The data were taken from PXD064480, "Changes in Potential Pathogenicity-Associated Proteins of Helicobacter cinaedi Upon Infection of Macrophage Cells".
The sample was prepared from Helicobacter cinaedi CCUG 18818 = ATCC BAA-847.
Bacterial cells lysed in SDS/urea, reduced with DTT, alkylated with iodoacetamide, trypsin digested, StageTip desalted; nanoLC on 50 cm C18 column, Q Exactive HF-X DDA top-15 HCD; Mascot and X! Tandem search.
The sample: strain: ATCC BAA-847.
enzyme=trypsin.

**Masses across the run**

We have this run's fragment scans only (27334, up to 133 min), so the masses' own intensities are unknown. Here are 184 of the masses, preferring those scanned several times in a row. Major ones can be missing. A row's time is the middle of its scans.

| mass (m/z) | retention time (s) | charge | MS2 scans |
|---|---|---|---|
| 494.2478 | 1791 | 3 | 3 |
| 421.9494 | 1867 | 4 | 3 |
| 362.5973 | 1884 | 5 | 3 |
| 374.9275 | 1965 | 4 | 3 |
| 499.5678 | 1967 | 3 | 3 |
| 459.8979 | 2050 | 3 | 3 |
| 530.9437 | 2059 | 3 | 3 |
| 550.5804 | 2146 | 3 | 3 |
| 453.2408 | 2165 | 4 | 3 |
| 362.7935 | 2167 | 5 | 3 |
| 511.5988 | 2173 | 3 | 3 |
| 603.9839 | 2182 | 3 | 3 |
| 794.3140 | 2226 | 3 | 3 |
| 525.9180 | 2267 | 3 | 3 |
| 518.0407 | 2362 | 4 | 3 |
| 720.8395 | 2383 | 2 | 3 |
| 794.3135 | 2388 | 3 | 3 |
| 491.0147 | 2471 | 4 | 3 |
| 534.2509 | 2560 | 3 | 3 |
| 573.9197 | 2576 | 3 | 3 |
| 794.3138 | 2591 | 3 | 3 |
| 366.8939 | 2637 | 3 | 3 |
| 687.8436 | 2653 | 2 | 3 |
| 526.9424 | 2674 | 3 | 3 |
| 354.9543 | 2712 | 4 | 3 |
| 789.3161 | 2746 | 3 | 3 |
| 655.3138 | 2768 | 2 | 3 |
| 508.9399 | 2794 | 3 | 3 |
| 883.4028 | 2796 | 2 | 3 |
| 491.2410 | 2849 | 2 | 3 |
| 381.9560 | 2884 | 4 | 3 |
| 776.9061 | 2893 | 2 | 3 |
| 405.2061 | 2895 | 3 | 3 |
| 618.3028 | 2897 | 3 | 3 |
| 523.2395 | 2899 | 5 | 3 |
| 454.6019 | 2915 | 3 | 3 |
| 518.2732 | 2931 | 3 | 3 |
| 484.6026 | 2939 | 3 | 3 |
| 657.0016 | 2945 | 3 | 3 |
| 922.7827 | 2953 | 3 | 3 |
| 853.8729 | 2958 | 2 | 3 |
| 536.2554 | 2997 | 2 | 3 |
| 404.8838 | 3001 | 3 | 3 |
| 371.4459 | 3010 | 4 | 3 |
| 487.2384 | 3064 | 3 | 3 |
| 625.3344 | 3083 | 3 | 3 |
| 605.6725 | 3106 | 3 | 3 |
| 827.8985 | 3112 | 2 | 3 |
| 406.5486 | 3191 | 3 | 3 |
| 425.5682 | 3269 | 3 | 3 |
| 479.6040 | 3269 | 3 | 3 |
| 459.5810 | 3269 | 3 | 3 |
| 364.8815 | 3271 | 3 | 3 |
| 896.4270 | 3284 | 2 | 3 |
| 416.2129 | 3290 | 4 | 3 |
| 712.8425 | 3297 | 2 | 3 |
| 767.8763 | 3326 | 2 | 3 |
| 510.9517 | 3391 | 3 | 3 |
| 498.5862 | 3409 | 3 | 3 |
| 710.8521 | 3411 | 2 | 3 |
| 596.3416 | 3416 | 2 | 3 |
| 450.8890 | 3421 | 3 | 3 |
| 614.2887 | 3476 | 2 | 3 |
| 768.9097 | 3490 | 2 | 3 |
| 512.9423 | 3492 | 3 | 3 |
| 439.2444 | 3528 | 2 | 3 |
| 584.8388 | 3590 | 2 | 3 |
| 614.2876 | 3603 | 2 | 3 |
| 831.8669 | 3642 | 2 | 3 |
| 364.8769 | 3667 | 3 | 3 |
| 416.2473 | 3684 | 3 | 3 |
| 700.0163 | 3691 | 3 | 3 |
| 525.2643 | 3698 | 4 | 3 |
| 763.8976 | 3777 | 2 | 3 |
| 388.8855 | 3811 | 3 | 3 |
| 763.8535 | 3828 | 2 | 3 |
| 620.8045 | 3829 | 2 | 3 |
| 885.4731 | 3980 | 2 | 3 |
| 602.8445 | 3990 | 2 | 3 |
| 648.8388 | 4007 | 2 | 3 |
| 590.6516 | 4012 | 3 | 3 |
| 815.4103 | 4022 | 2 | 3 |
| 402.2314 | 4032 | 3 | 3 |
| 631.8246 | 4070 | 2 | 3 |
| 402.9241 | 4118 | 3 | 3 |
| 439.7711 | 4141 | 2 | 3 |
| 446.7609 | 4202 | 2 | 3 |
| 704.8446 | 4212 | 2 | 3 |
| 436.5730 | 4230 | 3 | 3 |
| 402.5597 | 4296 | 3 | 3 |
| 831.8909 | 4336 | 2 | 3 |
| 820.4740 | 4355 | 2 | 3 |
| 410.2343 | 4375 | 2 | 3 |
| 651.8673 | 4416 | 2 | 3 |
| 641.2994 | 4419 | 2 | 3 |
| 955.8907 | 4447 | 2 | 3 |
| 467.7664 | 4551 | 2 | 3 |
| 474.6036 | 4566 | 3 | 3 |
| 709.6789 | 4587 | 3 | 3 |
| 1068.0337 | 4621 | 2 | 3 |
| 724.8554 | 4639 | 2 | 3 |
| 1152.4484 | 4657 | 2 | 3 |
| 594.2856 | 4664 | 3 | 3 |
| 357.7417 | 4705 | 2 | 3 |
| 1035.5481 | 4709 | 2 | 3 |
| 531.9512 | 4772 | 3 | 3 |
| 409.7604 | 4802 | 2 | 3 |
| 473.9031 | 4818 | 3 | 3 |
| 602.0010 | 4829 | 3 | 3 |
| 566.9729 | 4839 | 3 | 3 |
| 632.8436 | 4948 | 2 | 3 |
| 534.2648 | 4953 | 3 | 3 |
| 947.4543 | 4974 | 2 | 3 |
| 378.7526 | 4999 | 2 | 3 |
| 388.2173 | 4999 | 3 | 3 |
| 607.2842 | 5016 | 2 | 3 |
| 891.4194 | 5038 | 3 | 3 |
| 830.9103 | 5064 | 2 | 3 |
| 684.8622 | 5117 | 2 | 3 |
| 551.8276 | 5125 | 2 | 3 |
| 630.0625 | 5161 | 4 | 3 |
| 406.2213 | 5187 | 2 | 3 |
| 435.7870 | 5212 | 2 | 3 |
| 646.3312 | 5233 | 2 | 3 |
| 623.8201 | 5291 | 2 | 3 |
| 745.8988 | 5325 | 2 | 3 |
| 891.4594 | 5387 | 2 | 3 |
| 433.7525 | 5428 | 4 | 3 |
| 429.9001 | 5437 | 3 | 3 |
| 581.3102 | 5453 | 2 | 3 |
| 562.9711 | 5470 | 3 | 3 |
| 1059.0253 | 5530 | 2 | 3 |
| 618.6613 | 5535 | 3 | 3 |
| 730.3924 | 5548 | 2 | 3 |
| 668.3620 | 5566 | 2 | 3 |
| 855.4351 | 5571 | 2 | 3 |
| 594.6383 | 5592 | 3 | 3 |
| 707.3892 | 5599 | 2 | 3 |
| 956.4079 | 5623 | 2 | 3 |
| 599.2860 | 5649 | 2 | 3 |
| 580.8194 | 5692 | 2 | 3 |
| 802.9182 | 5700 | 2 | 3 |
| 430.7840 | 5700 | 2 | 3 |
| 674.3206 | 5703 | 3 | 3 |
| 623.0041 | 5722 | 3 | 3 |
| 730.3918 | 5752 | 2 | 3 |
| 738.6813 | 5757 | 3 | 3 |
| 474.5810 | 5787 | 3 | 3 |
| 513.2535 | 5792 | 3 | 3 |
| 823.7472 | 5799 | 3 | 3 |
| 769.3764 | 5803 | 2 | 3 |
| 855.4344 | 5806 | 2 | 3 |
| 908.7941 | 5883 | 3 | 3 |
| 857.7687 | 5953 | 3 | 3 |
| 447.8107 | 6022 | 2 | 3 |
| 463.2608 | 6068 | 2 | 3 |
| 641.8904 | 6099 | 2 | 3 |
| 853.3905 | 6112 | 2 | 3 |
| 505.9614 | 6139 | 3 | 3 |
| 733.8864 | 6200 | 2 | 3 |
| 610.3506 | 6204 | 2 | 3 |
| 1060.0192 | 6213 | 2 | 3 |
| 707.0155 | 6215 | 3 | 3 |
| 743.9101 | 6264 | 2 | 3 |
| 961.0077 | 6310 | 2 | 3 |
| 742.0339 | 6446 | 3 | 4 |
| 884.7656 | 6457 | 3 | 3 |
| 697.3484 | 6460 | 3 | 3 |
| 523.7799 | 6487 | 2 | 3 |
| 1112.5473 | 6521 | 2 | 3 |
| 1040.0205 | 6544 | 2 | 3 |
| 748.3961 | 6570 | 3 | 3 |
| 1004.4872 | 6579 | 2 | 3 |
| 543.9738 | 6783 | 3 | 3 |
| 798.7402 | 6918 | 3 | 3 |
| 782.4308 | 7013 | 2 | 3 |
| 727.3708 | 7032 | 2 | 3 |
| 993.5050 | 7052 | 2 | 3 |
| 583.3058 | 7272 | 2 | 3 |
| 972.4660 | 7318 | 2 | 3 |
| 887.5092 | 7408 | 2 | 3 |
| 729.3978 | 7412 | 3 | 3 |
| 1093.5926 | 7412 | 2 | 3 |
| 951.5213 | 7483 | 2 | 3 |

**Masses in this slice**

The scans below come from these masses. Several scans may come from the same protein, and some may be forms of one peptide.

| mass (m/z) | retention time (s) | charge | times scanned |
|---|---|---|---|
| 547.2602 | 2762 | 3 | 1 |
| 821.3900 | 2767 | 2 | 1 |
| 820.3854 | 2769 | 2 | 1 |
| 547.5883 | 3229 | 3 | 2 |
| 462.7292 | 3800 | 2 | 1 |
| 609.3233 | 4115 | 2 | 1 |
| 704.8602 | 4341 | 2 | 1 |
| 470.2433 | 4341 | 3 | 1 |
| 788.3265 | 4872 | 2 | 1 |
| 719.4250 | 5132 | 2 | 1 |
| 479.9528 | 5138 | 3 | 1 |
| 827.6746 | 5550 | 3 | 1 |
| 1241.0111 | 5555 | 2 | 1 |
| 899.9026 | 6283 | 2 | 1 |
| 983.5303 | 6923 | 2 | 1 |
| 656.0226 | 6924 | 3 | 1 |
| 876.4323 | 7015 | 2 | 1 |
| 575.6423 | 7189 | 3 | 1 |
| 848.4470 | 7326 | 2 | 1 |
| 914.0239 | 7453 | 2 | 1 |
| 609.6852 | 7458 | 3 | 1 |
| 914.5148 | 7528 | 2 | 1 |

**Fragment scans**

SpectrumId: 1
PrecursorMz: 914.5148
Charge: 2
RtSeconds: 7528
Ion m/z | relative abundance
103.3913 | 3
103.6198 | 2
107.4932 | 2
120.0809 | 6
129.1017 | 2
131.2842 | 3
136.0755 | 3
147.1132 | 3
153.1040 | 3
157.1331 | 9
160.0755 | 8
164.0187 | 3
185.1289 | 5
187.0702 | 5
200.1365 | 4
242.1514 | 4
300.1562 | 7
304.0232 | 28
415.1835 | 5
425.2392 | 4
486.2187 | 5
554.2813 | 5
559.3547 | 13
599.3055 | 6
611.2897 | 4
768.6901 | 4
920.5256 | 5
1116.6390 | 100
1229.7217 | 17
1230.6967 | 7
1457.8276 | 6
Fragment ions: imm F at 120.0809 | a2 at 157.1331 | b2 at 185.1289 | internal-GE at 187.0702 | b3 at 242.1514 | internal-IGE at 300.1562 | internal-IGEN[Deamidated] at 415.1835 | b5 at 486.2187 | y5 at 559.3547 | b6 at 599.3055 | y8 at 920.5256 | y10 at 1116.6390 | y11 at 1229.7217 | y13 at 1457.8276
Best candidate: AIGEN[Deamidated]LIPVFVDTGLLR
Assignment confidence: very strong, 99%
From: GMP synthase [glutamine-hydrolyzing] (guaA, A0AAI8MMW1)

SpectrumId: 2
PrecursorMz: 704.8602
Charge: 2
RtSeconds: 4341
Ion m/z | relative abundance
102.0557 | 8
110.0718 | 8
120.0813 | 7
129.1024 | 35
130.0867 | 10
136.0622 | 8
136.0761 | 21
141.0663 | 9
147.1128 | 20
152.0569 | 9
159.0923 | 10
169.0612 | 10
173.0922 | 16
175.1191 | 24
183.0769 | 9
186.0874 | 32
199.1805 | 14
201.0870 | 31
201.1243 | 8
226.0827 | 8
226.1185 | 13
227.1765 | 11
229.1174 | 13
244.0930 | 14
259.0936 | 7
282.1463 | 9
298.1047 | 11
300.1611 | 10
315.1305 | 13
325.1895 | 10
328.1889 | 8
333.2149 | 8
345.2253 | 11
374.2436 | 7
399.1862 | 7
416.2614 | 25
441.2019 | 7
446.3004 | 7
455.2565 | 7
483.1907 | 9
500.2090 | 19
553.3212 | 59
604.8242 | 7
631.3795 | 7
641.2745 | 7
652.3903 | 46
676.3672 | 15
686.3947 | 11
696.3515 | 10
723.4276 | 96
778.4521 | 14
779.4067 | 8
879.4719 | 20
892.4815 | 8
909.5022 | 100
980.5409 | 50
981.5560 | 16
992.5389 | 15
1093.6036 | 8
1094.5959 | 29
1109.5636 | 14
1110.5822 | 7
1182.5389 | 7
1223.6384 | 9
Fragment ions: a1 at 102.0557 | imm F at 120.0813 | y1-H2O at 129.1024 | y1-NH3 at 130.0867 | y1 at 147.1128 | a2 at 173.0922 | b2-H2O at 183.0769 | b2 at 201.0870 | b3-H2O at 282.1463 | b3 at 300.1611 | y3 at 374.2436 | y7(2+) at 455.2565 | y10(2+) at 604.8242 | y5 at 631.3795 | precursor-NH3(2+) at 696.3515 | y6 at 778.4521 | y7-NH3 at 892.4815 | y7 at 909.5022 | y8 at 980.5409 | y9 at 1109.5636
Best candidate: EAVEAMFKENLK
Assignment confidence: very strong, 99%
From: GMP synthase [glutamine-hydrolyzing] (guaA, A0AAI8MMW1)

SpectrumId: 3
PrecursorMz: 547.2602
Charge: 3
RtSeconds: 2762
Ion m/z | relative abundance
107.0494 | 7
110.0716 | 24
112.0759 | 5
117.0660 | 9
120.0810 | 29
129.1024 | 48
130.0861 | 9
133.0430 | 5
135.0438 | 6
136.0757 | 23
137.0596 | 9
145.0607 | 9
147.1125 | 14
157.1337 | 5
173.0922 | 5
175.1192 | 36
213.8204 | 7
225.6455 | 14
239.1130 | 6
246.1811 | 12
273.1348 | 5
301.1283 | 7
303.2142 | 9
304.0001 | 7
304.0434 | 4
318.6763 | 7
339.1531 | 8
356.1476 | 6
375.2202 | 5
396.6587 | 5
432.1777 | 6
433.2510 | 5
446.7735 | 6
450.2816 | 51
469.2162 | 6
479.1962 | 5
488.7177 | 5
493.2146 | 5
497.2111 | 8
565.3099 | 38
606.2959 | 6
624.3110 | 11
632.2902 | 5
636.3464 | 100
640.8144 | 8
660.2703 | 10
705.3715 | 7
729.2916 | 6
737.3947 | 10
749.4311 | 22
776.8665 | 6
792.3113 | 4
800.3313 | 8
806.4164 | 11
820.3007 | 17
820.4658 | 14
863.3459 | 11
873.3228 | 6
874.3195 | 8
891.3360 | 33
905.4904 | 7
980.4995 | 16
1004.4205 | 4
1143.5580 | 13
Fragment ions: imm H at 110.0716 | a2 at 117.0660 | imm F at 120.0810 | imm C(cam) at 133.0430 | imm Y at 136.0757 | b2 at 145.0607 | y1 at 175.1192 | y3(2+) at 225.6455 | internal-TH at 239.1130 | internal-HY-CO at 273.1348 | internal-HY at 301.1283 | y2 at 303.2142 | y5(2+) at 318.6763 | y6(2+) at 375.2202 | y3-NH3 at 433.2510 | y3 at 450.2816 | a5 at 469.2162 | b5-H2O at 479.1962 | b5 at 497.2111 | y4 at 565.3099 | y5 at 636.3464 | y10(2+) at 640.8144 | b6 at 660.2703 | y6 at 749.4311 | y13(2+) at 776.8665 | a7 at 792.3113 | b7 at 820.3007 | y7 at 820.4658 | a8 at 863.3459 | b8-H2O at 873.3228 | b8-NH3 at 874.3195 | b8 at 891.3360 | y8 at 980.4995 | b9 at 1004.4205 | y9 at 1143.5580
Best candidate: SGNTHYC[Carbamidomethyl]AIADFKR
Assignment confidence: very strong, 99%
From: GMP synthase [glutamine-hydrolyzing] (guaA, A0AAI8MMW1)

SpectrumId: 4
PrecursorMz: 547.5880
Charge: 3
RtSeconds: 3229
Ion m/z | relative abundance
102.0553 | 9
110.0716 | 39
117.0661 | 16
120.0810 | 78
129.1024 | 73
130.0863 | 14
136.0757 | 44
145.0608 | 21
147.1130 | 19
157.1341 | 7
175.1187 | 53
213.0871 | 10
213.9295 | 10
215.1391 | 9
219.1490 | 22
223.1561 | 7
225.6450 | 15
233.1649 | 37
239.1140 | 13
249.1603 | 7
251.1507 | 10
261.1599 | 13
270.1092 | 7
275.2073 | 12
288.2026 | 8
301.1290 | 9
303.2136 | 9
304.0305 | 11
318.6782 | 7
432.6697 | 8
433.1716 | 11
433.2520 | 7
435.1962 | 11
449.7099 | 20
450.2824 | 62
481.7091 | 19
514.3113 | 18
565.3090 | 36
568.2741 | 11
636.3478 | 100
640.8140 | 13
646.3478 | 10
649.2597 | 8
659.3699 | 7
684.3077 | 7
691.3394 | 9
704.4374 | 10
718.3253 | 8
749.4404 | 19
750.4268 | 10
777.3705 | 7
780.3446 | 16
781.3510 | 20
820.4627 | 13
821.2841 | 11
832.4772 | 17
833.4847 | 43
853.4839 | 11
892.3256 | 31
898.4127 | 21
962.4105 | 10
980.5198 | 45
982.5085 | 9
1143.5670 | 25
Against scan 3, the neutral mass is about 0.98 Da heavier. Recurring here: scan 3's y3, y3(2+), y4, y5, y5(2+), y7, y9 and y10(2+). Shifted by that mass, divided by the ion's charge: scan 3's b7 to 821.2841, b8 to 892.3256, y13(2+) to 777.3705.
Fragment ions: imm H at 110.0716 | a2 at 117.0661 | imm F at 120.0810 | imm Y at 136.0757 | b2 at 145.0608 | y1 at 175.1187 | y3(2+) at 225.6450 | internal-TH at 239.1140 | internal-HY at 301.1290 | y2 at 303.2136 | y5(2+) at 318.6782 | y3-NH3 at 433.2520 | y3 at 450.2824 | y4 at 565.3090 | y5 at 636.3478 | y10(2+) at 640.8140 | y11(2+) at 691.3394 | y13(2+) at 777.3705 | y7 at 820.4627 | b7 at 821.2841 | b8 at 892.3256 | y9 at 1143.5670
Best candidate: SGN[Deamidated]THYC[Carbamidomethyl]AIADFKR
Assignment confidence: very strong, 99%
From: GMP synthase [glutamine-hydrolyzing] (guaA, A0AAI8MMW1)

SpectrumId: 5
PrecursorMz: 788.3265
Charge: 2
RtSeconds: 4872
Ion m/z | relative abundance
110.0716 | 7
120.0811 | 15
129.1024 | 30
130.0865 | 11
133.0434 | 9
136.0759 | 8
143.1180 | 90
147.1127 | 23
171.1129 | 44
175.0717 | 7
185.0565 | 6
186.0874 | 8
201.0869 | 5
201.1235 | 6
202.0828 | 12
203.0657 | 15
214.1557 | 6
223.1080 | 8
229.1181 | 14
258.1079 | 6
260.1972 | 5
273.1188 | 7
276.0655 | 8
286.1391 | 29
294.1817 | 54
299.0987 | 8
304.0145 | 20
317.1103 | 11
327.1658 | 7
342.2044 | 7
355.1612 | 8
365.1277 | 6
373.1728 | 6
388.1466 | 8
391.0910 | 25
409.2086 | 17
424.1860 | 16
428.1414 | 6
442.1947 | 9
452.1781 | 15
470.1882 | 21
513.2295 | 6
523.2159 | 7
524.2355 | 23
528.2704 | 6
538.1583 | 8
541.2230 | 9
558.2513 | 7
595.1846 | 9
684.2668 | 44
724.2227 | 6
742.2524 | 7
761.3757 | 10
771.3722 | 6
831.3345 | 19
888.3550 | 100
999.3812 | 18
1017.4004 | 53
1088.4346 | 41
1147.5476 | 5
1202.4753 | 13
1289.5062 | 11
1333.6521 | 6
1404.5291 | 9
Fragment ions: imm F at 120.0811 | y1-H2O at 129.1024 | y1-NH3 at 130.0865 | imm C(cam) at 133.0434 | a2 at 143.1180 | y1 at 147.1127 | b2 at 171.1129 | internal-DS-CO at 175.0717 | internal-DS-H2O at 185.0565 | internal-NA at 186.0874 | internal-AE at 201.0869 | internal-LD-CO at 201.1235 | internal-SN at 202.0828 | internal-DS at 203.0657 | internal-LD at 229.1181 | internal-AEG at 258.1079 | internal-SNA at 273.1188 | internal-C[Carbamidomethyl]D at 276.0655 | b3 at 286.1391 | y2 at 294.1817 | internal-DSN-H2O at 299.0987 | internal-DSN at 317.1103 | b4-H2O at 355.1612 | internal-GFC[Carbamidomethyl] at 365.1277 | b4 at 373.1728 | internal-DSNA at 388.1466 | internal-C[Carbamidomethyl]DD at 391.0910 | y3 at 409.2086 | b5-NH3 at 470.1882 | y4 at 524.2355 | internal-FC[Carbamidomethyl]DD at 538.1583 | b6-NH3 at 541.2230 | b6 at 558.2513 | y5 at 684.2668 | y6 at 831.3345 | y7 at 888.3550 | y8-H2O at 999.3812 | y8 at 1017.4004 | y9 at 1088.4346 | y10 at 1202.4753 | y11 at 1289.5062 | y12 at 1404.5291
Best candidate: GLDSNAEGFC[Carbamidomethyl]DDFK via the M+1 peak
Assignment confidence: very strong, 99%
From: GMP synthase [glutamine-hydrolyzing] (guaA, A0AAI8MMW1)

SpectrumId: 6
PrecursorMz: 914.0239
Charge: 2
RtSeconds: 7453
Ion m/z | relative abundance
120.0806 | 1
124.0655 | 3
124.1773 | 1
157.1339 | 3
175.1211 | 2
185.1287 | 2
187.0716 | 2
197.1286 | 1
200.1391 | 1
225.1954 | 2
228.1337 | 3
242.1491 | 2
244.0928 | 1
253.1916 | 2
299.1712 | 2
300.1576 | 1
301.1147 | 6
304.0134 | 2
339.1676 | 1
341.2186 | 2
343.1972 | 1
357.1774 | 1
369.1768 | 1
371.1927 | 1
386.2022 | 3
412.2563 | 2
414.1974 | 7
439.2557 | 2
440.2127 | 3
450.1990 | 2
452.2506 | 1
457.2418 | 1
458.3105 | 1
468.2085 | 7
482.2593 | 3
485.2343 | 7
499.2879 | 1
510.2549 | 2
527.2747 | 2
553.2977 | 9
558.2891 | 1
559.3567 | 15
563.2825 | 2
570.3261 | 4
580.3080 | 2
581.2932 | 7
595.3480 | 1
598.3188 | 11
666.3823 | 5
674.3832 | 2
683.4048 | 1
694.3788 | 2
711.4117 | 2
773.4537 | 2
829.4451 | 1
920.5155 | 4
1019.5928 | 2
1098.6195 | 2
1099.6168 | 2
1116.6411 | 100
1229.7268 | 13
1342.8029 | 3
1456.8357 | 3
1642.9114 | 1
Against scan 1, the neutral mass is about 0.98 Da lighter. Shared peaks include scan 1's b2, b3, y5, y8, y10 and y11. Moved by the same mass: scan 1's b5 to 485.2343, b6 to 598.3188, y13 to 1456.8357.
Fragment ions: imm F at 120.0806 | a2 at 157.1339 | y1 at 175.1211 | b2 at 185.1287 | internal-GE at 187.0716 | internal-PV at 197.1286 | internal-NL-CO at 200.1391 | internal-NL at 228.1337 | b3 at 242.1491 | internal-EN at 244.0928 | internal-IGE at 300.1576 | internal-GEN at 301.1147 | internal-ENL-H2O at 339.1676 | internal-NLI at 341.2186 | a4 at 343.1972 | internal-ENL at 357.1774 | b4 at 371.1927 | internal-IGEN at 414.1974 | y8-NH3(2+) at 452.2506 | a5 at 457.2418 | y4 at 458.3105 | b5-NH3 at 468.2085 | b5 at 485.2343 | internal-PVFVD at 558.2891 | y5 at 559.3567 | a6 at 570.3261 | b6-H2O at 580.3080 | b6-NH3 at 581.2932 | b6 at 598.3188 | y6 at 674.3832 | a7 at 683.4048 | b7-NH3 at 694.3788 | b7 at 711.4117 | y7 at 773.4537 | y8 at 920.5155 | y9 at 1019.5928 | y10-H2O at 1098.6195 | y10-NH3 at 1099.6168 | y10 at 1116.6411 | y11 at 1229.7268 | y12 at 1342.8029 | y13 at 1456.8357 | y15 at 1642.9114
Best candidate: AIGENLIPVFVDTGLLR
Assignment confidence: very strong, 99%
From: GMP synthase [glutamine-hydrolyzing] (guaA, A0AAI8MMW1)

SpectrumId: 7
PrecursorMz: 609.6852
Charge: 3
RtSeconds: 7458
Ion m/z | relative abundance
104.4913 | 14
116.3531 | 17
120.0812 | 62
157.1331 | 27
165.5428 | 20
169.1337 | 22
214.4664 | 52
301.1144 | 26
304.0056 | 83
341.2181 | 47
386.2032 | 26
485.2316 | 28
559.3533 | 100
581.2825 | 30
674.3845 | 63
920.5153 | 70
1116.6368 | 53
Same neutral mass as scan 6, in a different charge state and at about the same time. Recurring here: scan 6's b5, y5, y6, y8 and y10.
Fragment ions: imm F at 120.0812 | a2 at 157.1331 | internal-GEN at 301.1144 | internal-NLI at 341.2181 | b5 at 485.2316 | y5 at 559.3533 | y6 at 674.3845 | y8 at 920.5153 | y10 at 1116.6368
Best candidate: AIGENLIPVFVDTGLLR
Assignment confidence: strong, 90%
From: GMP synthase [glutamine-hydrolyzing] (guaA, A0AAI8MMW1)

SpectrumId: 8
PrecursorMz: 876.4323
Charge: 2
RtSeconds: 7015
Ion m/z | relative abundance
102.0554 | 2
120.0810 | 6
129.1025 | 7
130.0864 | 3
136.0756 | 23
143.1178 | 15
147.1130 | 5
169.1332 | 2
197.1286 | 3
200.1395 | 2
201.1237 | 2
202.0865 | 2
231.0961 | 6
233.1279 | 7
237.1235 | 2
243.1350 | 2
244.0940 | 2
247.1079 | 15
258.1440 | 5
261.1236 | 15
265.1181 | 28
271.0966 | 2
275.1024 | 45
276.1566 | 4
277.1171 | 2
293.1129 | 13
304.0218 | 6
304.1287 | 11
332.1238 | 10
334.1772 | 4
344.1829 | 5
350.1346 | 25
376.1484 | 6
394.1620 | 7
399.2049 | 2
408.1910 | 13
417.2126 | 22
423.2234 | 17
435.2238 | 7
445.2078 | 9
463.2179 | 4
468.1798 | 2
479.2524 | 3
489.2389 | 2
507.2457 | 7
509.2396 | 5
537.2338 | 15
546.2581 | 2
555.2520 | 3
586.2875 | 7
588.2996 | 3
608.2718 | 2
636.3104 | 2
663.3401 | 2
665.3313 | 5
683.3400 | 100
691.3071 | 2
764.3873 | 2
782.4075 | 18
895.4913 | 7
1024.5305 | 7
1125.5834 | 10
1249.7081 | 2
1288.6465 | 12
Fragment ions: a1 at 102.0554 | imm F at 120.0810 | y1-H2O at 129.1025 | y1-NH3 at 130.0864 | imm Y at 136.0756 | y1 at 147.1130 | internal-VP-CO at 169.1332 | internal-VP at 197.1286 | internal-TE at 231.0961 | internal-PY-CO at 233.1279 | internal-EI at 243.1350 | y2-H2O at 258.1440 | internal-PY at 261.1236 | a2 at 265.1181 | b2-H2O at 275.1024 | y2 at 276.1566 | internal-FE at 277.1171 | b2 at 293.1129 | b3-H2O at 332.1238 | internal-YGI at 334.1772 | internal-TEI at 344.1829 | b3 at 350.1346 | internal-YTE-H2O at 376.1484 | internal-YTE at 394.1620 | internal-PYF at 408.1910 | y3 at 423.2234 | a4 at 435.2238 | b4-H2O at 445.2078 | b4 at 463.2179 | internal-IYTE at 507.2457 | internal-PYFE at 537.2338 | y4 at 586.2875 | b5-H2O at 608.2718 | y10-NH3(2+) at 636.3104 | y5-H2O at 665.3313 | y5 at 683.3400 | y6 at 782.4075 | y7 at 895.4913 | y8 at 1024.5305 | y9 at 1125.5834 | y10 at 1288.6465
Best candidate: EYGIYTEIVPYFEK via the M+1 peak
Assignment confidence: very strong, 99%
From: GMP synthase [glutamine-hydrolyzing] (guaA, A0AAI8MMW1)

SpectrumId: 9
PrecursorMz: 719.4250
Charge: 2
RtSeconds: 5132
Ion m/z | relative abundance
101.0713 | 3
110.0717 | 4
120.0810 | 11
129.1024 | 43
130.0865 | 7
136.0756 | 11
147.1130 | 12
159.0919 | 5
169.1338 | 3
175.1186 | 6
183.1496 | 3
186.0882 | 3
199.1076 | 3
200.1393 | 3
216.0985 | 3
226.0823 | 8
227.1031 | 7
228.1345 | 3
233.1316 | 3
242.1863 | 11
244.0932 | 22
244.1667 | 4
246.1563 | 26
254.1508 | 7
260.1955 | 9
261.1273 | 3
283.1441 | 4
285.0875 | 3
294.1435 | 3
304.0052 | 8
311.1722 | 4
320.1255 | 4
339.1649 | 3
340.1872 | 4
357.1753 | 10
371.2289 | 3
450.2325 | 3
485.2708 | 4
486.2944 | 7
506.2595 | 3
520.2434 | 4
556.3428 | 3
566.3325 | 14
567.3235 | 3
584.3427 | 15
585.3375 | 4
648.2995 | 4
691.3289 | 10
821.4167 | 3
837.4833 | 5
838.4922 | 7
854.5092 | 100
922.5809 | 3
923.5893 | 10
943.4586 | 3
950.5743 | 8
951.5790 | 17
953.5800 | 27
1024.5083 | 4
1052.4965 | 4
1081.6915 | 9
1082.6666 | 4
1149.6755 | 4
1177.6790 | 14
Fragment ions: y1 at 175.1186 | internal-NL-CO at 200.1393 | a2 at 216.0985 | b2-H2O at 226.0823 | internal-NL at 228.1345 | internal-LK at 242.1863 | b2 at 244.0932 | y2 at 246.1563 | b3-H2O at 339.1649 | b3 at 357.1753 | b4 at 485.2708 | a5 at 556.3428 | b5-H2O at 566.3325 | b5-NH3 at 567.3235 | b5 at 584.3427 | y8-NH3 at 837.4833 | y8 at 854.5092 | y9 at 953.5800 | y10 at 1081.6915
Best candidate: ENLKVPLIVADAR
Assignment confidence: very strong, 99%
From: GMP synthase [glutamine-hydrolyzing] (guaA, A0AAI8MMW1)

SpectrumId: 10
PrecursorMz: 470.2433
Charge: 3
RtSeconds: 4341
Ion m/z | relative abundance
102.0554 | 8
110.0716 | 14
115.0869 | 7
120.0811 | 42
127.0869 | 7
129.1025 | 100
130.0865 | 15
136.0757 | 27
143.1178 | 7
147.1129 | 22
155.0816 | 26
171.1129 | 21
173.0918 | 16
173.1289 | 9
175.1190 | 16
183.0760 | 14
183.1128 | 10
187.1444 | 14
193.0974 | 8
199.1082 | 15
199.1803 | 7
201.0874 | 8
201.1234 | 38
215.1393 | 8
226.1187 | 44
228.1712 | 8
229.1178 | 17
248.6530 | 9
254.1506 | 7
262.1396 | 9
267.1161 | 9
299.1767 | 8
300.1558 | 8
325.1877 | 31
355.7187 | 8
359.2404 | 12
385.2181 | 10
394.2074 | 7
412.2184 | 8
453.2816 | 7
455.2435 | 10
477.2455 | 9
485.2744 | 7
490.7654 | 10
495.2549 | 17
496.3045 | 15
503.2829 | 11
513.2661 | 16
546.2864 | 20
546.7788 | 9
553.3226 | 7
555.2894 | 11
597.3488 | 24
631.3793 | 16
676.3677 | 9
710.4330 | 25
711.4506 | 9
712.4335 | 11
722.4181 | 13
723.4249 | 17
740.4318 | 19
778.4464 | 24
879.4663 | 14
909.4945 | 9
The same neutral mass as scan 2, at another charge and at about the same time. The peaks in common include that scan's b2, b3, y1, y5, y6 and y7.
Fragment ions: a1 at 102.0554 | imm F at 120.0811 | y1-H2O at 129.1025 | y1-NH3 at 130.0865 | y1 at 147.1129 | a2 at 173.0918 | b2-H2O at 183.0760 | b2 at 201.0874 | b3 at 300.1558 | y7(2+) at 455.2435 | y4-H2O at 485.2744 | y8(2+) at 490.7654 | y4 at 503.2829 | y9-H2O(2+) at 546.2864 | y9-NH3(2+) at 546.7788 | y9(2+) at 555.2894 | y5 at 631.3793 | y6 at 778.4464 | y7 at 909.4945
Best candidate: EAVEAMFKENLK
Assignment confidence: very strong, 99%
From: GMP synthase [glutamine-hydrolyzing] (guaA, A0AAI8MMW1)

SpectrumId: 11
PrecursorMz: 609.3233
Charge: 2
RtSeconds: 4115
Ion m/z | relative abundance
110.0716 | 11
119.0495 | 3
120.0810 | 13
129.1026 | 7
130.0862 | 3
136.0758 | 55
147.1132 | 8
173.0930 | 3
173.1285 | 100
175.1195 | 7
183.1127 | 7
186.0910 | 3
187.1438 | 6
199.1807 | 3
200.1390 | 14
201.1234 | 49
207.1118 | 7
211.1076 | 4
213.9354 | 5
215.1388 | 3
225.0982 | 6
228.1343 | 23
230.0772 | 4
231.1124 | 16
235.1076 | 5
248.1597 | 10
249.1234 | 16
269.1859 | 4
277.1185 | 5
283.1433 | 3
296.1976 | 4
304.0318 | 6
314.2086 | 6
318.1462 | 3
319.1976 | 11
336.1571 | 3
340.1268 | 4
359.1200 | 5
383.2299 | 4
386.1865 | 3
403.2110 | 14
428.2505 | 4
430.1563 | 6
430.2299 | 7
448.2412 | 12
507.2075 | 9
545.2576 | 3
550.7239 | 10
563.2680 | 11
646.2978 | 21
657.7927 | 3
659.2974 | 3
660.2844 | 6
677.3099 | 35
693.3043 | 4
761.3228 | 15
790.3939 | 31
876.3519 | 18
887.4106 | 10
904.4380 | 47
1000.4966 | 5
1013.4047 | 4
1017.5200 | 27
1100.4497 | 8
Fragment ions: y1-H2O at 129.1026 | y1-NH3 at 130.0862 | y1 at 147.1132 | internal-AT at 173.0930 | a2 at 173.1285 | b2-H2O at 183.1127 | internal-LN-CO at 200.1390 | b2 at 201.1234 | internal-LN at 228.1343 | internal-ND at 230.0772 | y2 at 248.1597 | b3-H2O at 296.1976 | b3 at 314.2086 | y3 at 319.1976 | internal-NDE at 359.1200 | b4 at 428.2505 | internal-NDEA at 430.1563 | y4-H2O at 430.2299 | y4 at 448.2412 | y5-H2O at 545.2576 | y5 at 563.2680 | y6-H2O at 659.2974 | y6-NH3 at 660.2844 | y6 at 677.3099 | y7 at 790.3939 | y8-NH3 at 887.4106 | y8 at 904.4380 | y9-NH3 at 1000.4966 | y9 at 1017.5200
Best candidate: SLLNINDEATK
Assignment confidence: very strong, 99%
From: GMP synthase [glutamine-hydrolyzing] (guaA, A0AAI8MMW1)

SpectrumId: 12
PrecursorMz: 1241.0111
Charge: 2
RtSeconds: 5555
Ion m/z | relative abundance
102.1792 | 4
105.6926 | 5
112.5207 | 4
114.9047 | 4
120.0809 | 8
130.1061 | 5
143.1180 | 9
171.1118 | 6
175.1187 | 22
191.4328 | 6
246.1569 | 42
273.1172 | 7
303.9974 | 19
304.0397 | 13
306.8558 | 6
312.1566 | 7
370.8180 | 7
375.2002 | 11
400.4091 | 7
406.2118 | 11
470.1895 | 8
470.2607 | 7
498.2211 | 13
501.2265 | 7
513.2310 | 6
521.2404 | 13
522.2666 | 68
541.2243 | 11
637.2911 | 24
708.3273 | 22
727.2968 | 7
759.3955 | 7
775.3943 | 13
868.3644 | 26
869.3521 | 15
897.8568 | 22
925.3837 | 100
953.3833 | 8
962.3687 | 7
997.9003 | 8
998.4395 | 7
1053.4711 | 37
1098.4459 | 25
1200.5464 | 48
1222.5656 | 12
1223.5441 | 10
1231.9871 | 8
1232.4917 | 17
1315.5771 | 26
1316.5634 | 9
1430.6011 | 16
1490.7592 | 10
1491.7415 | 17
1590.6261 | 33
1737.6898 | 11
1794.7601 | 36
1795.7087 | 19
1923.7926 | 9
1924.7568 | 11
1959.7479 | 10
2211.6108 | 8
Fragment ions: imm F at 120.0809 | a2 at 143.1180 | b2 at 171.1118 | y1 at 175.1187 | y2 at 246.1569 | internal-SNA at 273.1172 | y3 at 375.2002 | b5-NH3 at 470.1895 | y4 at 522.2666 | b6-NH3 at 541.2243 | y5 at 637.2911 | y6 at 708.3273 | b8-NH3 at 727.2968 | y7 at 868.3644 | y14(2+) at 869.3521 | y15(2+) at 897.8568 | y8 at 925.3837 | y16-H2O(2+) at 953.3833 | y16(2+) at 962.3687 | y17(2+) at 997.9003 | y9 at 1053.4711 | y19(2+) at 1098.4459 | y10 at 1200.5464 | precursor-H2O(2+) at 1231.9871 | precursor-NH3(2+) at 1232.4917 | y11 at 1315.5771 | y12 at 1430.6011 | y13 at 1590.6261 | y14 at 1737.6898 | y16 at 1923.7926 | b18 at 1959.7479
Best candidate: GLDSNAEGFC[Carbamidomethyl]DDFKGC[Carbamidomethyl]ADFEAR
Assignment confidence: very strong, 99%
From: GMP synthase [glutamine-hydrolyzing] (guaA, A0AAI8MMW1)

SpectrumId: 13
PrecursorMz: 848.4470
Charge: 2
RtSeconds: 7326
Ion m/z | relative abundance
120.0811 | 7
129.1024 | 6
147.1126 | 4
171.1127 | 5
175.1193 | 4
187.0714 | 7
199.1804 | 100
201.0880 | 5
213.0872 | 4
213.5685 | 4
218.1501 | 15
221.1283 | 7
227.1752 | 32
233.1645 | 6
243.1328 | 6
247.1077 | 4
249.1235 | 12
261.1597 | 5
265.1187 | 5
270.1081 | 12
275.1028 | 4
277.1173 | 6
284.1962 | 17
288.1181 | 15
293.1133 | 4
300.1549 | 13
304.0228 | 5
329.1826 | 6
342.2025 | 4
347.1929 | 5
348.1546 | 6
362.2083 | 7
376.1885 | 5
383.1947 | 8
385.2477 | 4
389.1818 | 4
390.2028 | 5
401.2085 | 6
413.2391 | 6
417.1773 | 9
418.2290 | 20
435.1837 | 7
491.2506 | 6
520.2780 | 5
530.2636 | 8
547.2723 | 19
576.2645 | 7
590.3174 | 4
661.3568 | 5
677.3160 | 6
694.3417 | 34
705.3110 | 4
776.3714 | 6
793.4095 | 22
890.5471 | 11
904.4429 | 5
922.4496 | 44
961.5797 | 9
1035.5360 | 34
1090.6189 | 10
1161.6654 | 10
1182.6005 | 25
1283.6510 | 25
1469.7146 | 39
Fragment ions: imm F at 120.0811 | y1-H2O at 129.1024 | y1 at 147.1126 | internal-IG at 171.1127 | internal-GE at 187.0714 | a2 at 199.1804 | internal-EA at 201.0880 | y2 at 218.1501 | internal-TF-CO at 221.1283 | b2 at 227.1752 | internal-FI-CO at 233.1645 | internal-IE at 243.1328 | internal-TF at 249.1235 | internal-FI at 261.1597 | internal-GET-H2O at 270.1081 | internal-FE at 277.1173 | b3 at 284.1962 | internal-GET at 288.1181 | internal-IGE at 300.1549 | y3-H2O at 329.1826 | internal-IEV at 342.2025 | y3 at 347.1929 | internal-FEA at 348.1546 | internal-TFI at 362.2083 | internal-EVF at 376.1885 | internal-FIE at 390.2028 | b4 at 413.2391 | y4 at 418.2290 | internal-GETF at 435.1837 | internal-ETFI at 491.2506 | y5 at 547.2723 | b6 at 661.3568 | y6-NH3 at 677.3160 | y6 at 694.3417 | y7 at 793.4095 | y8-H2O at 904.4429 | y8 at 922.4496 | y9 at 1035.5360 | y10 at 1182.6005 | y11 at 1283.6510 | y13 at 1469.7146
Best candidate: IIGETFIEVFEAEAK
Assignment confidence: very strong, 99%
From: GMP synthase [glutamine-hydrolyzing] (guaA, A0AAI8MMW1)

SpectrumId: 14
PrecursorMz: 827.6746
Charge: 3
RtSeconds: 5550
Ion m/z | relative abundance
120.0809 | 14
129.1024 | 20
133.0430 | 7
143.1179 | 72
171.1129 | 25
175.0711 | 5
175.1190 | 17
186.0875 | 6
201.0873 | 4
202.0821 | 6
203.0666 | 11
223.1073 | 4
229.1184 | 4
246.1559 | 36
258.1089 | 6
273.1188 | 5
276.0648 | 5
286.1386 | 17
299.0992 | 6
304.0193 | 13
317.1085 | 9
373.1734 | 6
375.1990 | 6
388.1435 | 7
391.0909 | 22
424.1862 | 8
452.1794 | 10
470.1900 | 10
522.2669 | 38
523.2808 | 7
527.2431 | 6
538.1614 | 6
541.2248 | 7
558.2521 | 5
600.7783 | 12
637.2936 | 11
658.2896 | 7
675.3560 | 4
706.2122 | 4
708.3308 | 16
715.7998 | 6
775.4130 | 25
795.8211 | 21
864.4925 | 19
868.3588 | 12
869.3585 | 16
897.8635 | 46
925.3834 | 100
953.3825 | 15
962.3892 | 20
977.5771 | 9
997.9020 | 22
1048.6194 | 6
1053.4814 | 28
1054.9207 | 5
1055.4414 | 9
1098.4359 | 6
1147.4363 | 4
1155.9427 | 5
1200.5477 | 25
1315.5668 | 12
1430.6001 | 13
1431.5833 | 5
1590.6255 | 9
Same neutral mass as scan 12, in a different charge state and at about the same time. The peaks in common include scan 12's y11, y12, y13, y14(2+), y15(2+), y16(2+), y17(2+) and y19(2+).
Fragment ions: imm F at 120.0809 | imm C(cam) at 133.0430 | a2 at 143.1179 | b2 at 171.1129 | internal-DS-CO at 175.0711 | y1 at 175.1190 | internal-NA at 186.0875 | internal-AE at 201.0873 | internal-SN at 202.0821 | internal-DS at 203.0666 | internal-LD at 229.1184 | y2 at 246.1559 | internal-AEG at 258.1089 | internal-SNA at 273.1188 | internal-C[Carbamidomethyl]D at 276.0648 | b3 at 286.1386 | internal-DSN-H2O at 299.0992 | internal-DSN at 317.1085 | b4 at 373.1734 | y3 at 375.1990 | internal-DSNA at 388.1435 | internal-C[Carbamidomethyl]DD at 391.0909 | b5-NH3 at 470.1900 | y4 at 522.2669 | y9(2+) at 527.2431 | internal-FC[Carbamidomethyl]DD at 538.1614 | b6-NH3 at 541.2248 | b6 at 558.2521 | y10(2+) at 600.7783 | y5 at 637.2936 | y11(2+) at 658.2896 | y6 at 708.3308 | y12(2+) at 715.7998 | y13(2+) at 795.8211 | y7 at 868.3588 | y14(2+) at 869.3585 | y15(2+) at 897.8635 | y8 at 925.3834 | y16-H2O(2+) at 953.3825 | y16(2+) at 962.3892 | y17(2+) at 997.9020 | y9 at 1053.4814 | y18(2+) at 1054.9207 | y19(2+) at 1098.4359 | y20-NH3(2+) at 1147.4363 | y20(2+) at 1155.9427 | y10 at 1200.5477 | y11 at 1315.5668 | y12 at 1430.6001 | y13 at 1590.6255
Best candidate: GLDSNAEGFC[Carbamidomethyl]DDFKGC[Carbamidomethyl]ADFEAR
Assignment confidence: very strong, 99%
From: GMP synthase [glutamine-hydrolyzing] (guaA, A0AAI8MMW1)

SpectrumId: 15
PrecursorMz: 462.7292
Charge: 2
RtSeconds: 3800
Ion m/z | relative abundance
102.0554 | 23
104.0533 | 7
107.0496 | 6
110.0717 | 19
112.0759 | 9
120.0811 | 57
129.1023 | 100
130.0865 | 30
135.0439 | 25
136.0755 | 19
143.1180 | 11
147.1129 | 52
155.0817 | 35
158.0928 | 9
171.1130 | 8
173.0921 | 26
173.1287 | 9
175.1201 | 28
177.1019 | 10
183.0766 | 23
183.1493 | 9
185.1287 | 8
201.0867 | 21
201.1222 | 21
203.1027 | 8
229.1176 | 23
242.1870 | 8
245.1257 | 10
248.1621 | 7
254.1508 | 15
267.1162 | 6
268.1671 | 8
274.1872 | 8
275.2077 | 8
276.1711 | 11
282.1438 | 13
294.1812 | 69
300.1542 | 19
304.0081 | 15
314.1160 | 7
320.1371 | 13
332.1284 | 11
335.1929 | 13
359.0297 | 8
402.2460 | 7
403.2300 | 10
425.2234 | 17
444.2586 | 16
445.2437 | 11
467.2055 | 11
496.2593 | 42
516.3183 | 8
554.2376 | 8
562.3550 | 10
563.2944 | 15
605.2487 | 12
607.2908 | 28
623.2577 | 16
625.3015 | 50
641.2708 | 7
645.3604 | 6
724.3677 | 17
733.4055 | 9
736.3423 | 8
Relative to scan 2, the neutral mass is about 484.26 Da lighter. Shared peaks include scan 2's b2, b3 and y1. Moved by the same mass: that scan's y9 to 625.3015 (y5 here).
Fragment ions: a1 at 102.0554 | imm M at 104.0533 | imm F at 120.0811 | y1-H2O at 129.1023 | y1-NH3 at 130.0865 | internal-AV-CO at 143.1180 | y1 at 147.1129 | internal-AV at 171.1130 | a2 at 173.0921 | b2-H2O at 183.0766 | b2 at 201.0867 | internal-VE-CO at 201.1222 | internal-VE at 229.1176 | y2-H2O at 276.1711 | b3-H2O at 282.1438 | y2 at 294.1812 | b3 at 300.1542 | internal-EAM-H2O at 314.1160 | internal-EAM at 332.1284 | y3 at 425.2234 | y4 at 496.2593 | y5-H2O at 607.2908 | y5 at 625.3015 | y6 at 724.3677
Best candidate: EAVEAMFK
Assignment confidence: very strong, 99%
From: GMP synthase [glutamine-hydrolyzing] (guaA, A0AAI8MMW1)

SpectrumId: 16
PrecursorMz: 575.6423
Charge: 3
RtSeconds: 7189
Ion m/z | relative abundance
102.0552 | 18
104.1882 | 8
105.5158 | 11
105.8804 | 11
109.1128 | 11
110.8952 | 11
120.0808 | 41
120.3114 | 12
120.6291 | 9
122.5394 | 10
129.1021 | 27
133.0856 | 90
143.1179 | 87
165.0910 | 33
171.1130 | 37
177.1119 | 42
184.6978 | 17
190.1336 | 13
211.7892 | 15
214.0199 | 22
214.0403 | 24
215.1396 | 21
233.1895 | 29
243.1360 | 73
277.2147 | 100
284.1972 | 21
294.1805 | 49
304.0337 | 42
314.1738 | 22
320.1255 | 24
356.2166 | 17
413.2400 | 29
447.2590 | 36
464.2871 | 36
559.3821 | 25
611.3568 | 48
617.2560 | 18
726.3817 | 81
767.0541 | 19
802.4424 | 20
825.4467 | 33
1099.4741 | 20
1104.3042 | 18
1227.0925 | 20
Fragment ions: imm E at 102.0552 | imm F at 120.0808 | y1-H2O at 129.1021 | a2 at 143.1179 | b2 at 171.1130 | b3 at 284.1972 | y2 at 294.1805 | internal-EIA at 314.1738 | internal-DFG at 320.1255 | internal-LEI at 356.2166 | b4 at 413.2400 | y4-NH3 at 447.2590 | y4 at 464.2871 | y5 at 611.3568 | y6 at 726.3817 | y7 at 825.4467
Best candidate: AVLEIAESSVDFGLFK
Assignment confidence: very strong, 99%
From: GMP synthase [glutamine-hydrolyzing] (guaA, A0AAI8MMW1)

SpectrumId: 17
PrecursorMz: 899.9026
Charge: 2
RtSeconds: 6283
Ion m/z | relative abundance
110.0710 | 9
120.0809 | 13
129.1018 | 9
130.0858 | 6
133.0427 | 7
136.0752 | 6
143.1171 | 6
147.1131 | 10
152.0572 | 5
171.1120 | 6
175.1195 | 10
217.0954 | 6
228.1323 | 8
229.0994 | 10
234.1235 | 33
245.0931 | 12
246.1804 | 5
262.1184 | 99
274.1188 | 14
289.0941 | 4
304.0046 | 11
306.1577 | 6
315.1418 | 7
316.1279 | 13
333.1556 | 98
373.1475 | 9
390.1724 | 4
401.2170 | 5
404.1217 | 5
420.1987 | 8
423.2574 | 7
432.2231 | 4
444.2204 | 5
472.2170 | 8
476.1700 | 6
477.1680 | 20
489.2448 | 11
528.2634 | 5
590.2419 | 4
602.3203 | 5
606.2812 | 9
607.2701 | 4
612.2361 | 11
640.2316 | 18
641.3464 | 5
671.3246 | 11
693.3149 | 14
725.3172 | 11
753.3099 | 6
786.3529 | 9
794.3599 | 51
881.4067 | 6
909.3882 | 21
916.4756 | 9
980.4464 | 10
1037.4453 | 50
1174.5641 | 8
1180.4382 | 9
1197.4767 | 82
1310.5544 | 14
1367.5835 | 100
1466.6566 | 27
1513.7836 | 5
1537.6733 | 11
Fragment ions: imm F at 120.0809 | imm C(cam) at 133.0427 | internal-AV-CO at 143.1171 | internal-AV at 171.1120 | y1 at 175.1195 | internal-AVG at 228.1323 | a2 at 234.1235 | b2-NH3 at 245.0931 | b2 at 262.1184 | internal-SW at 274.1188 | internal-C[Carbamidomethyl]GA at 289.0941 | y2 at 306.1577 | b3-H2O at 315.1418 | b3-NH3 at 316.1279 | b3 at 333.1556 | internal-C[Carbamidomethyl]GAD at 404.1217 | y3 at 420.1987 | b4 at 432.2231 | b5-NH3 at 472.2170 | b5 at 489.2448 | y10-H2O(2+) at 590.2419 | y4 at 606.2812 | y5 at 693.3149 | y13-NH3(2+) at 725.3172 | y6 at 794.3599 | y7 at 909.3882 | y9 at 1037.4453 | y10 at 1197.4767 | y11 at 1310.5544 | y12 at 1367.5835 | y13 at 1466.6566 | y14 at 1537.6733
Best candidate: NFAVGIC[Carbamidomethyl]GADTSWNMR
Assignment confidence: very strong, 99%
From: GMP synthase [glutamine-hydrolyzing] (guaA, A0AAI8MMW1)

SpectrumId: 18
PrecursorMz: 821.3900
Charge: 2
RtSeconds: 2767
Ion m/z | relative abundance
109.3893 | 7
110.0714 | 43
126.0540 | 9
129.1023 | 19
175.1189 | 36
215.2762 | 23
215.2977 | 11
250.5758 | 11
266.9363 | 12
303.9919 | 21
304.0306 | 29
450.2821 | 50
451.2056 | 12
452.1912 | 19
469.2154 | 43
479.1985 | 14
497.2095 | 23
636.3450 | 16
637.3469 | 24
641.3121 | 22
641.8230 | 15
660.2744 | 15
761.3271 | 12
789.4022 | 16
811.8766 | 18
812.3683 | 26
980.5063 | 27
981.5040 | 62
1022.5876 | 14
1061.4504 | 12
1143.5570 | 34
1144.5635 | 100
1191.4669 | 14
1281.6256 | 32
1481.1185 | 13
Fragment ions: imm H at 110.0714 | y1 at 175.1189 | y3 at 450.2821 | a5 at 469.2154 | b5-H2O at 479.1985 | b5 at 497.2095 | y5 at 636.3450 | y5 M+1 at 637.3469 | b6 at 660.2744 | precursor-NH3(2+) at 811.8766 | y8 at 980.5063 | y8 M+1 at 981.5040 | y9 at 1143.5570 | y9 M+1 at 1144.5635
Best candidate: SGNTHYC[Carbamidomethyl]AIADFKR via the M+2 peak
Assignment confidence: strong, 90%
From: GMP synthase [glutamine-hydrolyzing] (guaA, A0AAI8MMW1)

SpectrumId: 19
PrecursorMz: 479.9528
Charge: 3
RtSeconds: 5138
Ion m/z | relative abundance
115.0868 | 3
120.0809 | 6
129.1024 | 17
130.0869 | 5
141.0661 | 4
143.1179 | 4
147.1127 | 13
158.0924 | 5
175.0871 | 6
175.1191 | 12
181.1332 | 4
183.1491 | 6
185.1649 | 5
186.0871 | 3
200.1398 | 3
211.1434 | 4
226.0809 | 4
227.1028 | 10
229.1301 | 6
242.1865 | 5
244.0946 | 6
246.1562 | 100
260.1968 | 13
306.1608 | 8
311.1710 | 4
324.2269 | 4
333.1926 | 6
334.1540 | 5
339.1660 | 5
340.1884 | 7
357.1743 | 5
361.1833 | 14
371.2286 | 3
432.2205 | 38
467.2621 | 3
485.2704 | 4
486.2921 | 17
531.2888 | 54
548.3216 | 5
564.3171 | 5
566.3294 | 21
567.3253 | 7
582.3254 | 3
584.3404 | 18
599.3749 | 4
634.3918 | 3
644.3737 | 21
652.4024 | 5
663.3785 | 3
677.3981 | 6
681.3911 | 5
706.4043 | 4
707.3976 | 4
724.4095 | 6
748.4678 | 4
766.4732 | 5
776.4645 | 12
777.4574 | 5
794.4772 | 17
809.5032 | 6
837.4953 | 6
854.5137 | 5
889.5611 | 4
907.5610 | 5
The same neutral mass as scan 9, in a different charge state and at about the same time. Recurring here: that scan's b2, b3, b4, b5, y1, y2 and y8.
Fragment ions: y1-NH3 at 158.0924 | y1 at 175.1191 | internal-PL-CO at 183.1491 | internal-PL at 211.1434 | b2-H2O at 226.0809 | y2-NH3 at 229.1301 | internal-LK at 242.1865 | b2 at 244.0946 | y2 at 246.1562 | internal-PLI at 324.2269 | b3-H2O at 339.1660 | b3 at 357.1743 | y3 at 361.1833 | y4 at 432.2205 | b4-H2O at 467.2621 | b4 at 485.2704 | y5 at 531.2888 | b5-H2O at 566.3294 | b5 at 584.3404 | y6 at 644.3737 | b6-H2O at 663.3785 | b6 at 681.3911 | b7-H2O at 776.4645 | b7-NH3 at 777.4574 | b7 at 794.4772 | y8 at 854.5137 | b8 at 907.5610
Best candidate: ENLKVPLIVADAR
Assignment confidence: very strong, 99%
From: GMP synthase [glutamine-hydrolyzing] (guaA, A0AAI8MMW1)

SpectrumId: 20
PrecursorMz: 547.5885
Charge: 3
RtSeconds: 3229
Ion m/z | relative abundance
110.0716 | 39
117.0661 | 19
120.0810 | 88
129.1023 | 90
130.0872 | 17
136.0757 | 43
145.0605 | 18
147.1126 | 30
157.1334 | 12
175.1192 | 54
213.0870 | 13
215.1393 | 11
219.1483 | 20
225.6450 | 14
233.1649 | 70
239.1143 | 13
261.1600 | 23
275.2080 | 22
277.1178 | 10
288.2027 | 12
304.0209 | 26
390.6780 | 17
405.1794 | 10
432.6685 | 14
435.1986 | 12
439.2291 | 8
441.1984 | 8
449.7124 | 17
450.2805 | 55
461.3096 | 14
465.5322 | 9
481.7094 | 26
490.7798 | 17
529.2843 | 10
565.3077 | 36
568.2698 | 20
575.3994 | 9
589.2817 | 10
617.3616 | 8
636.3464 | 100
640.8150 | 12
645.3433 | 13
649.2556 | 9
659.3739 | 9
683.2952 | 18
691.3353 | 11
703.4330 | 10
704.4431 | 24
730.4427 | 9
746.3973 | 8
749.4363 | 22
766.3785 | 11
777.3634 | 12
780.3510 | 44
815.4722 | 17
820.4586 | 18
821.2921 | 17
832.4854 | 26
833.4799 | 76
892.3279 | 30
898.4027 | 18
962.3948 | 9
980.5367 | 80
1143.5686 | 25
Same precursor as scan 4 and at about the same time. Recurring here: that scan's y3(2+), y4, y5, y7, y9, y10(2+), y11(2+) and y13(2+).
Fragment ions: imm H at 110.0716 | a2 at 117.0661 | imm F at 120.0810 | imm Y at 136.0757 | b2 at 145.0605 | y1 at 175.1192 | y3(2+) at 225.6450 | y3 at 450.2805 | y4 at 565.3077 | y5 at 636.3464 | y10(2+) at 640.8150 | y11(2+) at 691.3353 | y6 at 749.4363 | y13(2+) at 777.3634 | y7 at 820.4586 | b7 at 821.2921 | b8 at 892.3279 | y9 at 1143.5686
Best candidate: SGN[Deamidated]THYC[Carbamidomethyl]AIADFKR
Assignment confidence: very strong, 99%
From: GMP synthase [glutamine-hydrolyzing] (guaA, A0AAI8MMW1)

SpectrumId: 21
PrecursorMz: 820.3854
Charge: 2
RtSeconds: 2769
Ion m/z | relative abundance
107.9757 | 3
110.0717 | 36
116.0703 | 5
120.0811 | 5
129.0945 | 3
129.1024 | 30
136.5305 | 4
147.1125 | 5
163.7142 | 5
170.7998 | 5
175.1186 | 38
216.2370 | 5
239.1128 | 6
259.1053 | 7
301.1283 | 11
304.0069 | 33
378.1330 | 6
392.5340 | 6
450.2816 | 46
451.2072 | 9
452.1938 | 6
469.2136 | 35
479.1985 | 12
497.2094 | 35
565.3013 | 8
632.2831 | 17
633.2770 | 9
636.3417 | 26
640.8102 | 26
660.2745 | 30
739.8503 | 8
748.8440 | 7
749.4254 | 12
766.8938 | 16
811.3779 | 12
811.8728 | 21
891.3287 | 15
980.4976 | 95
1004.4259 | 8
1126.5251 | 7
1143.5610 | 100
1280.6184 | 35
Same neutral mass as scan 3, in a different charge state and at about the same time. The peaks in common include that scan's y1, y3, y4, y5, y6, y8, y9 and y10(2+).
Fragment ions: imm H at 110.0717 | imm F at 120.0811 | y1 at 175.1186 | internal-TH at 239.1128 | b3 at 259.1053 | internal-HY at 301.1283 | y3 at 450.2816 | a5 at 469.2136 | b5-H2O at 479.1985 | b5 at 497.2094 | y4 at 565.3013 | y5 at 636.3417 | y10(2+) at 640.8102 | b6 at 660.2745 | y12-NH3(2+) at 739.8503 | y6 at 749.4254 | precursor-H2O(2+) at 811.3779 | precursor-NH3(2+) at 811.8728 | b8 at 891.3287 | y8 at 980.4976 | b9 at 1004.4259 | y9-NH3 at 1126.5251 | y9 at 1143.5610 | y10 at 1280.6184
Best candidate: SGNTHYC[Carbamidomethyl]AIADFKR
Assignment confidence: very strong, 99%
From: GMP synthase [glutamine-hydrolyzing] (guaA, A0AAI8MMW1)

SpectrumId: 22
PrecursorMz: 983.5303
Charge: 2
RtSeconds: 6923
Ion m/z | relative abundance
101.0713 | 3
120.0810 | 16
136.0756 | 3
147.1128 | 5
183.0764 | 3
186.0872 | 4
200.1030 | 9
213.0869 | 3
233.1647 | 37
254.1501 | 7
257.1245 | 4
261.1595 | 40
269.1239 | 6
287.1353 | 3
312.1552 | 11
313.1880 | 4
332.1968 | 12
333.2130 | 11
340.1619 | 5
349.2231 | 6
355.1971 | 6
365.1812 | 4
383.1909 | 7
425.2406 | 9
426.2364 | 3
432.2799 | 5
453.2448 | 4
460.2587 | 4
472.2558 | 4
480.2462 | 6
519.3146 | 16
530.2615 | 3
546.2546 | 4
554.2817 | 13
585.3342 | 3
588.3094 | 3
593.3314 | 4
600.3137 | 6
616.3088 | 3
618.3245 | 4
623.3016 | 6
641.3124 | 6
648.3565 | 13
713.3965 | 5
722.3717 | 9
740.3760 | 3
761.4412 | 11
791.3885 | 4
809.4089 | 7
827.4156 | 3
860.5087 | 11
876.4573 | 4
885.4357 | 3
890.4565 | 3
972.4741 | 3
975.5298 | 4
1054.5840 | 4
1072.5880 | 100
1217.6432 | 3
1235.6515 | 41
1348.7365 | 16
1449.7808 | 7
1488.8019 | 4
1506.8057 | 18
Fragment ions: imm Q at 101.0713 | imm F at 120.0810 | imm Y at 136.0756 | y1 at 147.1128 | internal-QG at 186.0872 | internal-AQ at 200.1030 | internal-PD at 213.0869 | a2 at 233.1647 | internal-AQG at 257.1245 | b2 at 261.1595 | internal-QGT-H2O at 269.1239 | internal-QGT at 287.1353 | internal-PDV at 312.1552 | internal-LAQ at 313.1880 | b3 at 332.1968 | y3 at 333.2130 | internal-PDVI at 425.2406 | y4 at 432.2799 | b4 at 460.2587 | y5 at 519.3146 | internal-PDVIE at 554.2817 | b6-H2O at 600.3137 | b6 at 618.3245 | internal-PDVIES at 641.3124 | y6 at 648.3565 | b7-H2O at 713.3965 | y7 at 761.4412 | y8 at 860.5087 | b8-H2O at 876.4573 | y9 at 975.5298 | y10-H2O at 1054.5840 | y10 at 1072.5880 | y11-H2O at 1217.6432 | y11 at 1235.6515 | y12 at 1348.7365 | y13 at 1449.7808 | y14-H2O at 1488.8019 | y14 at 1506.8057
Best candidate: FLAQGTLYPDVIESVSVK
Assignment confidence: very strong, 99%
From: GMP synthase [glutamine-hydrolyzing] (guaA, A0AAI8MMW1)

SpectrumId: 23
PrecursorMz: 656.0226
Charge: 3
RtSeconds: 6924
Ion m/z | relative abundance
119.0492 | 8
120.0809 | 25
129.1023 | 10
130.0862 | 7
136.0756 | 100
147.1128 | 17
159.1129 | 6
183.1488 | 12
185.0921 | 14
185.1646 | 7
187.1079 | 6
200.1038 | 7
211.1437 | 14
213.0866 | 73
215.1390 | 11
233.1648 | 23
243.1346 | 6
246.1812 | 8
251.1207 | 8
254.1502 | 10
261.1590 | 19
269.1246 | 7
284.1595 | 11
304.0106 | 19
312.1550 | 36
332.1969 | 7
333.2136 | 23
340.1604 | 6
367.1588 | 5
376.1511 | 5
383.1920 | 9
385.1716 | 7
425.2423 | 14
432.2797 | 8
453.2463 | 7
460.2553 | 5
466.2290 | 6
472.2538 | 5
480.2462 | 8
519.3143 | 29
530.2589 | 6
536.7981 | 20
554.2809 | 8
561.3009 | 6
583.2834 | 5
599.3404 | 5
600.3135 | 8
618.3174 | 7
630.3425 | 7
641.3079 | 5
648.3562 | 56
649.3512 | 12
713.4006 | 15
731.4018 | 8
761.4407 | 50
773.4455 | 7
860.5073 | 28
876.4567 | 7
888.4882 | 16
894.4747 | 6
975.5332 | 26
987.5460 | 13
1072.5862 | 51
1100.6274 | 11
Same neutral mass as scan 22, in a different charge state and at about the same time. The peaks in common include that scan's y3, y4, y5, y6, y7, y8, y9 and y10.
Fragment ions: imm F at 120.0809 | y1-H2O at 129.1023 | y1-NH3 at 130.0862 | imm Y at 136.0756 | y1 at 147.1128 | internal-SV-CO at 159.1129 | internal-PD-CO at 185.0921 | internal-SV at 187.1079 | internal-AQ at 200.1038 | internal-PD at 213.0866 | internal-TL at 215.1390 | a2 at 233.1648 | internal-IE at 243.1346 | y2 at 246.1812 | b2 at 261.1590 | internal-PDV at 312.1550 | b3 at 332.1969 | y3 at 333.2136 | internal-YPD at 376.1511 | internal-PDVI at 425.2423 | y4 at 432.2797 | b4 at 460.2553 | y5 at 519.3143 | y10(2+) at 536.7981 | internal-PDVIE at 554.2809 | b6-H2O at 600.3135 | y6-H2O at 630.3425 | y6 at 648.3562 | b7-H2O at 713.4006 | b7 at 731.4018 | y7 at 761.4407 | y8 at 860.5073 | b8-H2O at 876.4567 | b8 at 894.4747 | y9 at 975.5332 | y10 at 1072.5862
Best candidate: FLAQGTLYPDVIESVSVK
Assignment confidence: very strong, 99%
From: GMP synthase [glutamine-hydrolyzing] (guaA, A0AAI8MMW1)

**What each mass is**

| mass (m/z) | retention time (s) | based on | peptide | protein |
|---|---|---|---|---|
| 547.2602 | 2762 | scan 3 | SGNTHYC[Carbamidomethyl]AIADFKR | guaA |
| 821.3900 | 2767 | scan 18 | SGNTHYC[Carbamidomethyl]AIADFKR via the M+2 peak | guaA |
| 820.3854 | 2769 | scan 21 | SGNTHYC[Carbamidomethyl]AIADFKR | guaA |
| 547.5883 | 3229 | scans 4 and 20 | SGN[Deamidated]THYC[Carbamidomethyl]AIADFKR | guaA |
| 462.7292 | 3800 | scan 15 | EAVEAMFK | guaA |
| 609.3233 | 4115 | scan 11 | SLLNINDEATK | guaA |
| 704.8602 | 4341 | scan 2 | EAVEAMFKENLK | guaA |
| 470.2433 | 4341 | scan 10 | EAVEAMFKENLK | guaA |
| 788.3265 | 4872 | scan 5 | GLDSNAEGFC[Carbamidomethyl]DDFK via the M+1 peak | guaA |
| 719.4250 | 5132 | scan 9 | ENLKVPLIVADAR | guaA |
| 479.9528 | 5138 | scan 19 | ENLKVPLIVADAR | guaA |
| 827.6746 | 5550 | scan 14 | GLDSNAEGFC[Carbamidomethyl]DDFKGC[Carbamidomethyl]ADFEAR | guaA |
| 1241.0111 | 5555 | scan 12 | GLDSNAEGFC[Carbamidomethyl]DDFKGC[Carbamidomethyl]ADFEAR | guaA |
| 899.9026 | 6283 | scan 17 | NFAVGIC[Carbamidomethyl]GADTSWNMR | guaA |
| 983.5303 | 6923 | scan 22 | FLAQGTLYPDVIESVSVK | guaA |
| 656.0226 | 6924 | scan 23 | FLAQGTLYPDVIESVSVK | guaA |
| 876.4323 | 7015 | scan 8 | EYGIYTEIVPYFEK via the M+1 peak | guaA |
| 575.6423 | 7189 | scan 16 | AVLEIAESSVDFGLFK | guaA |
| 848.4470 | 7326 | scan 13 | IIGETFIEVFEAEAK | guaA |
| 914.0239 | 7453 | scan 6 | AIGENLIPVFVDTGLLR | guaA |
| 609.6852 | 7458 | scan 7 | AIGENLIPVFVDTGLLR | guaA |
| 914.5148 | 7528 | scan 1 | AIGEN[Deamidated]LIPVFVDTGLLR | guaA |

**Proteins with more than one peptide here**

- Scans 1, 2, 3, 4, 5, 6, 7, 8, 9, 10, 11, 12, 13, 14, 15, 16, 17, 18, 19, 20, 21, 22 and 23: 13 peptides of GMP synthase [glutamine-hydrolyzing] (guaA, A0AAI8MMW1). These scans cover residues 29-42, 111-126, 155-168, 191-206, 240-272, 306-322, 327-347, 366-380 and 390-407 of its 583 residues.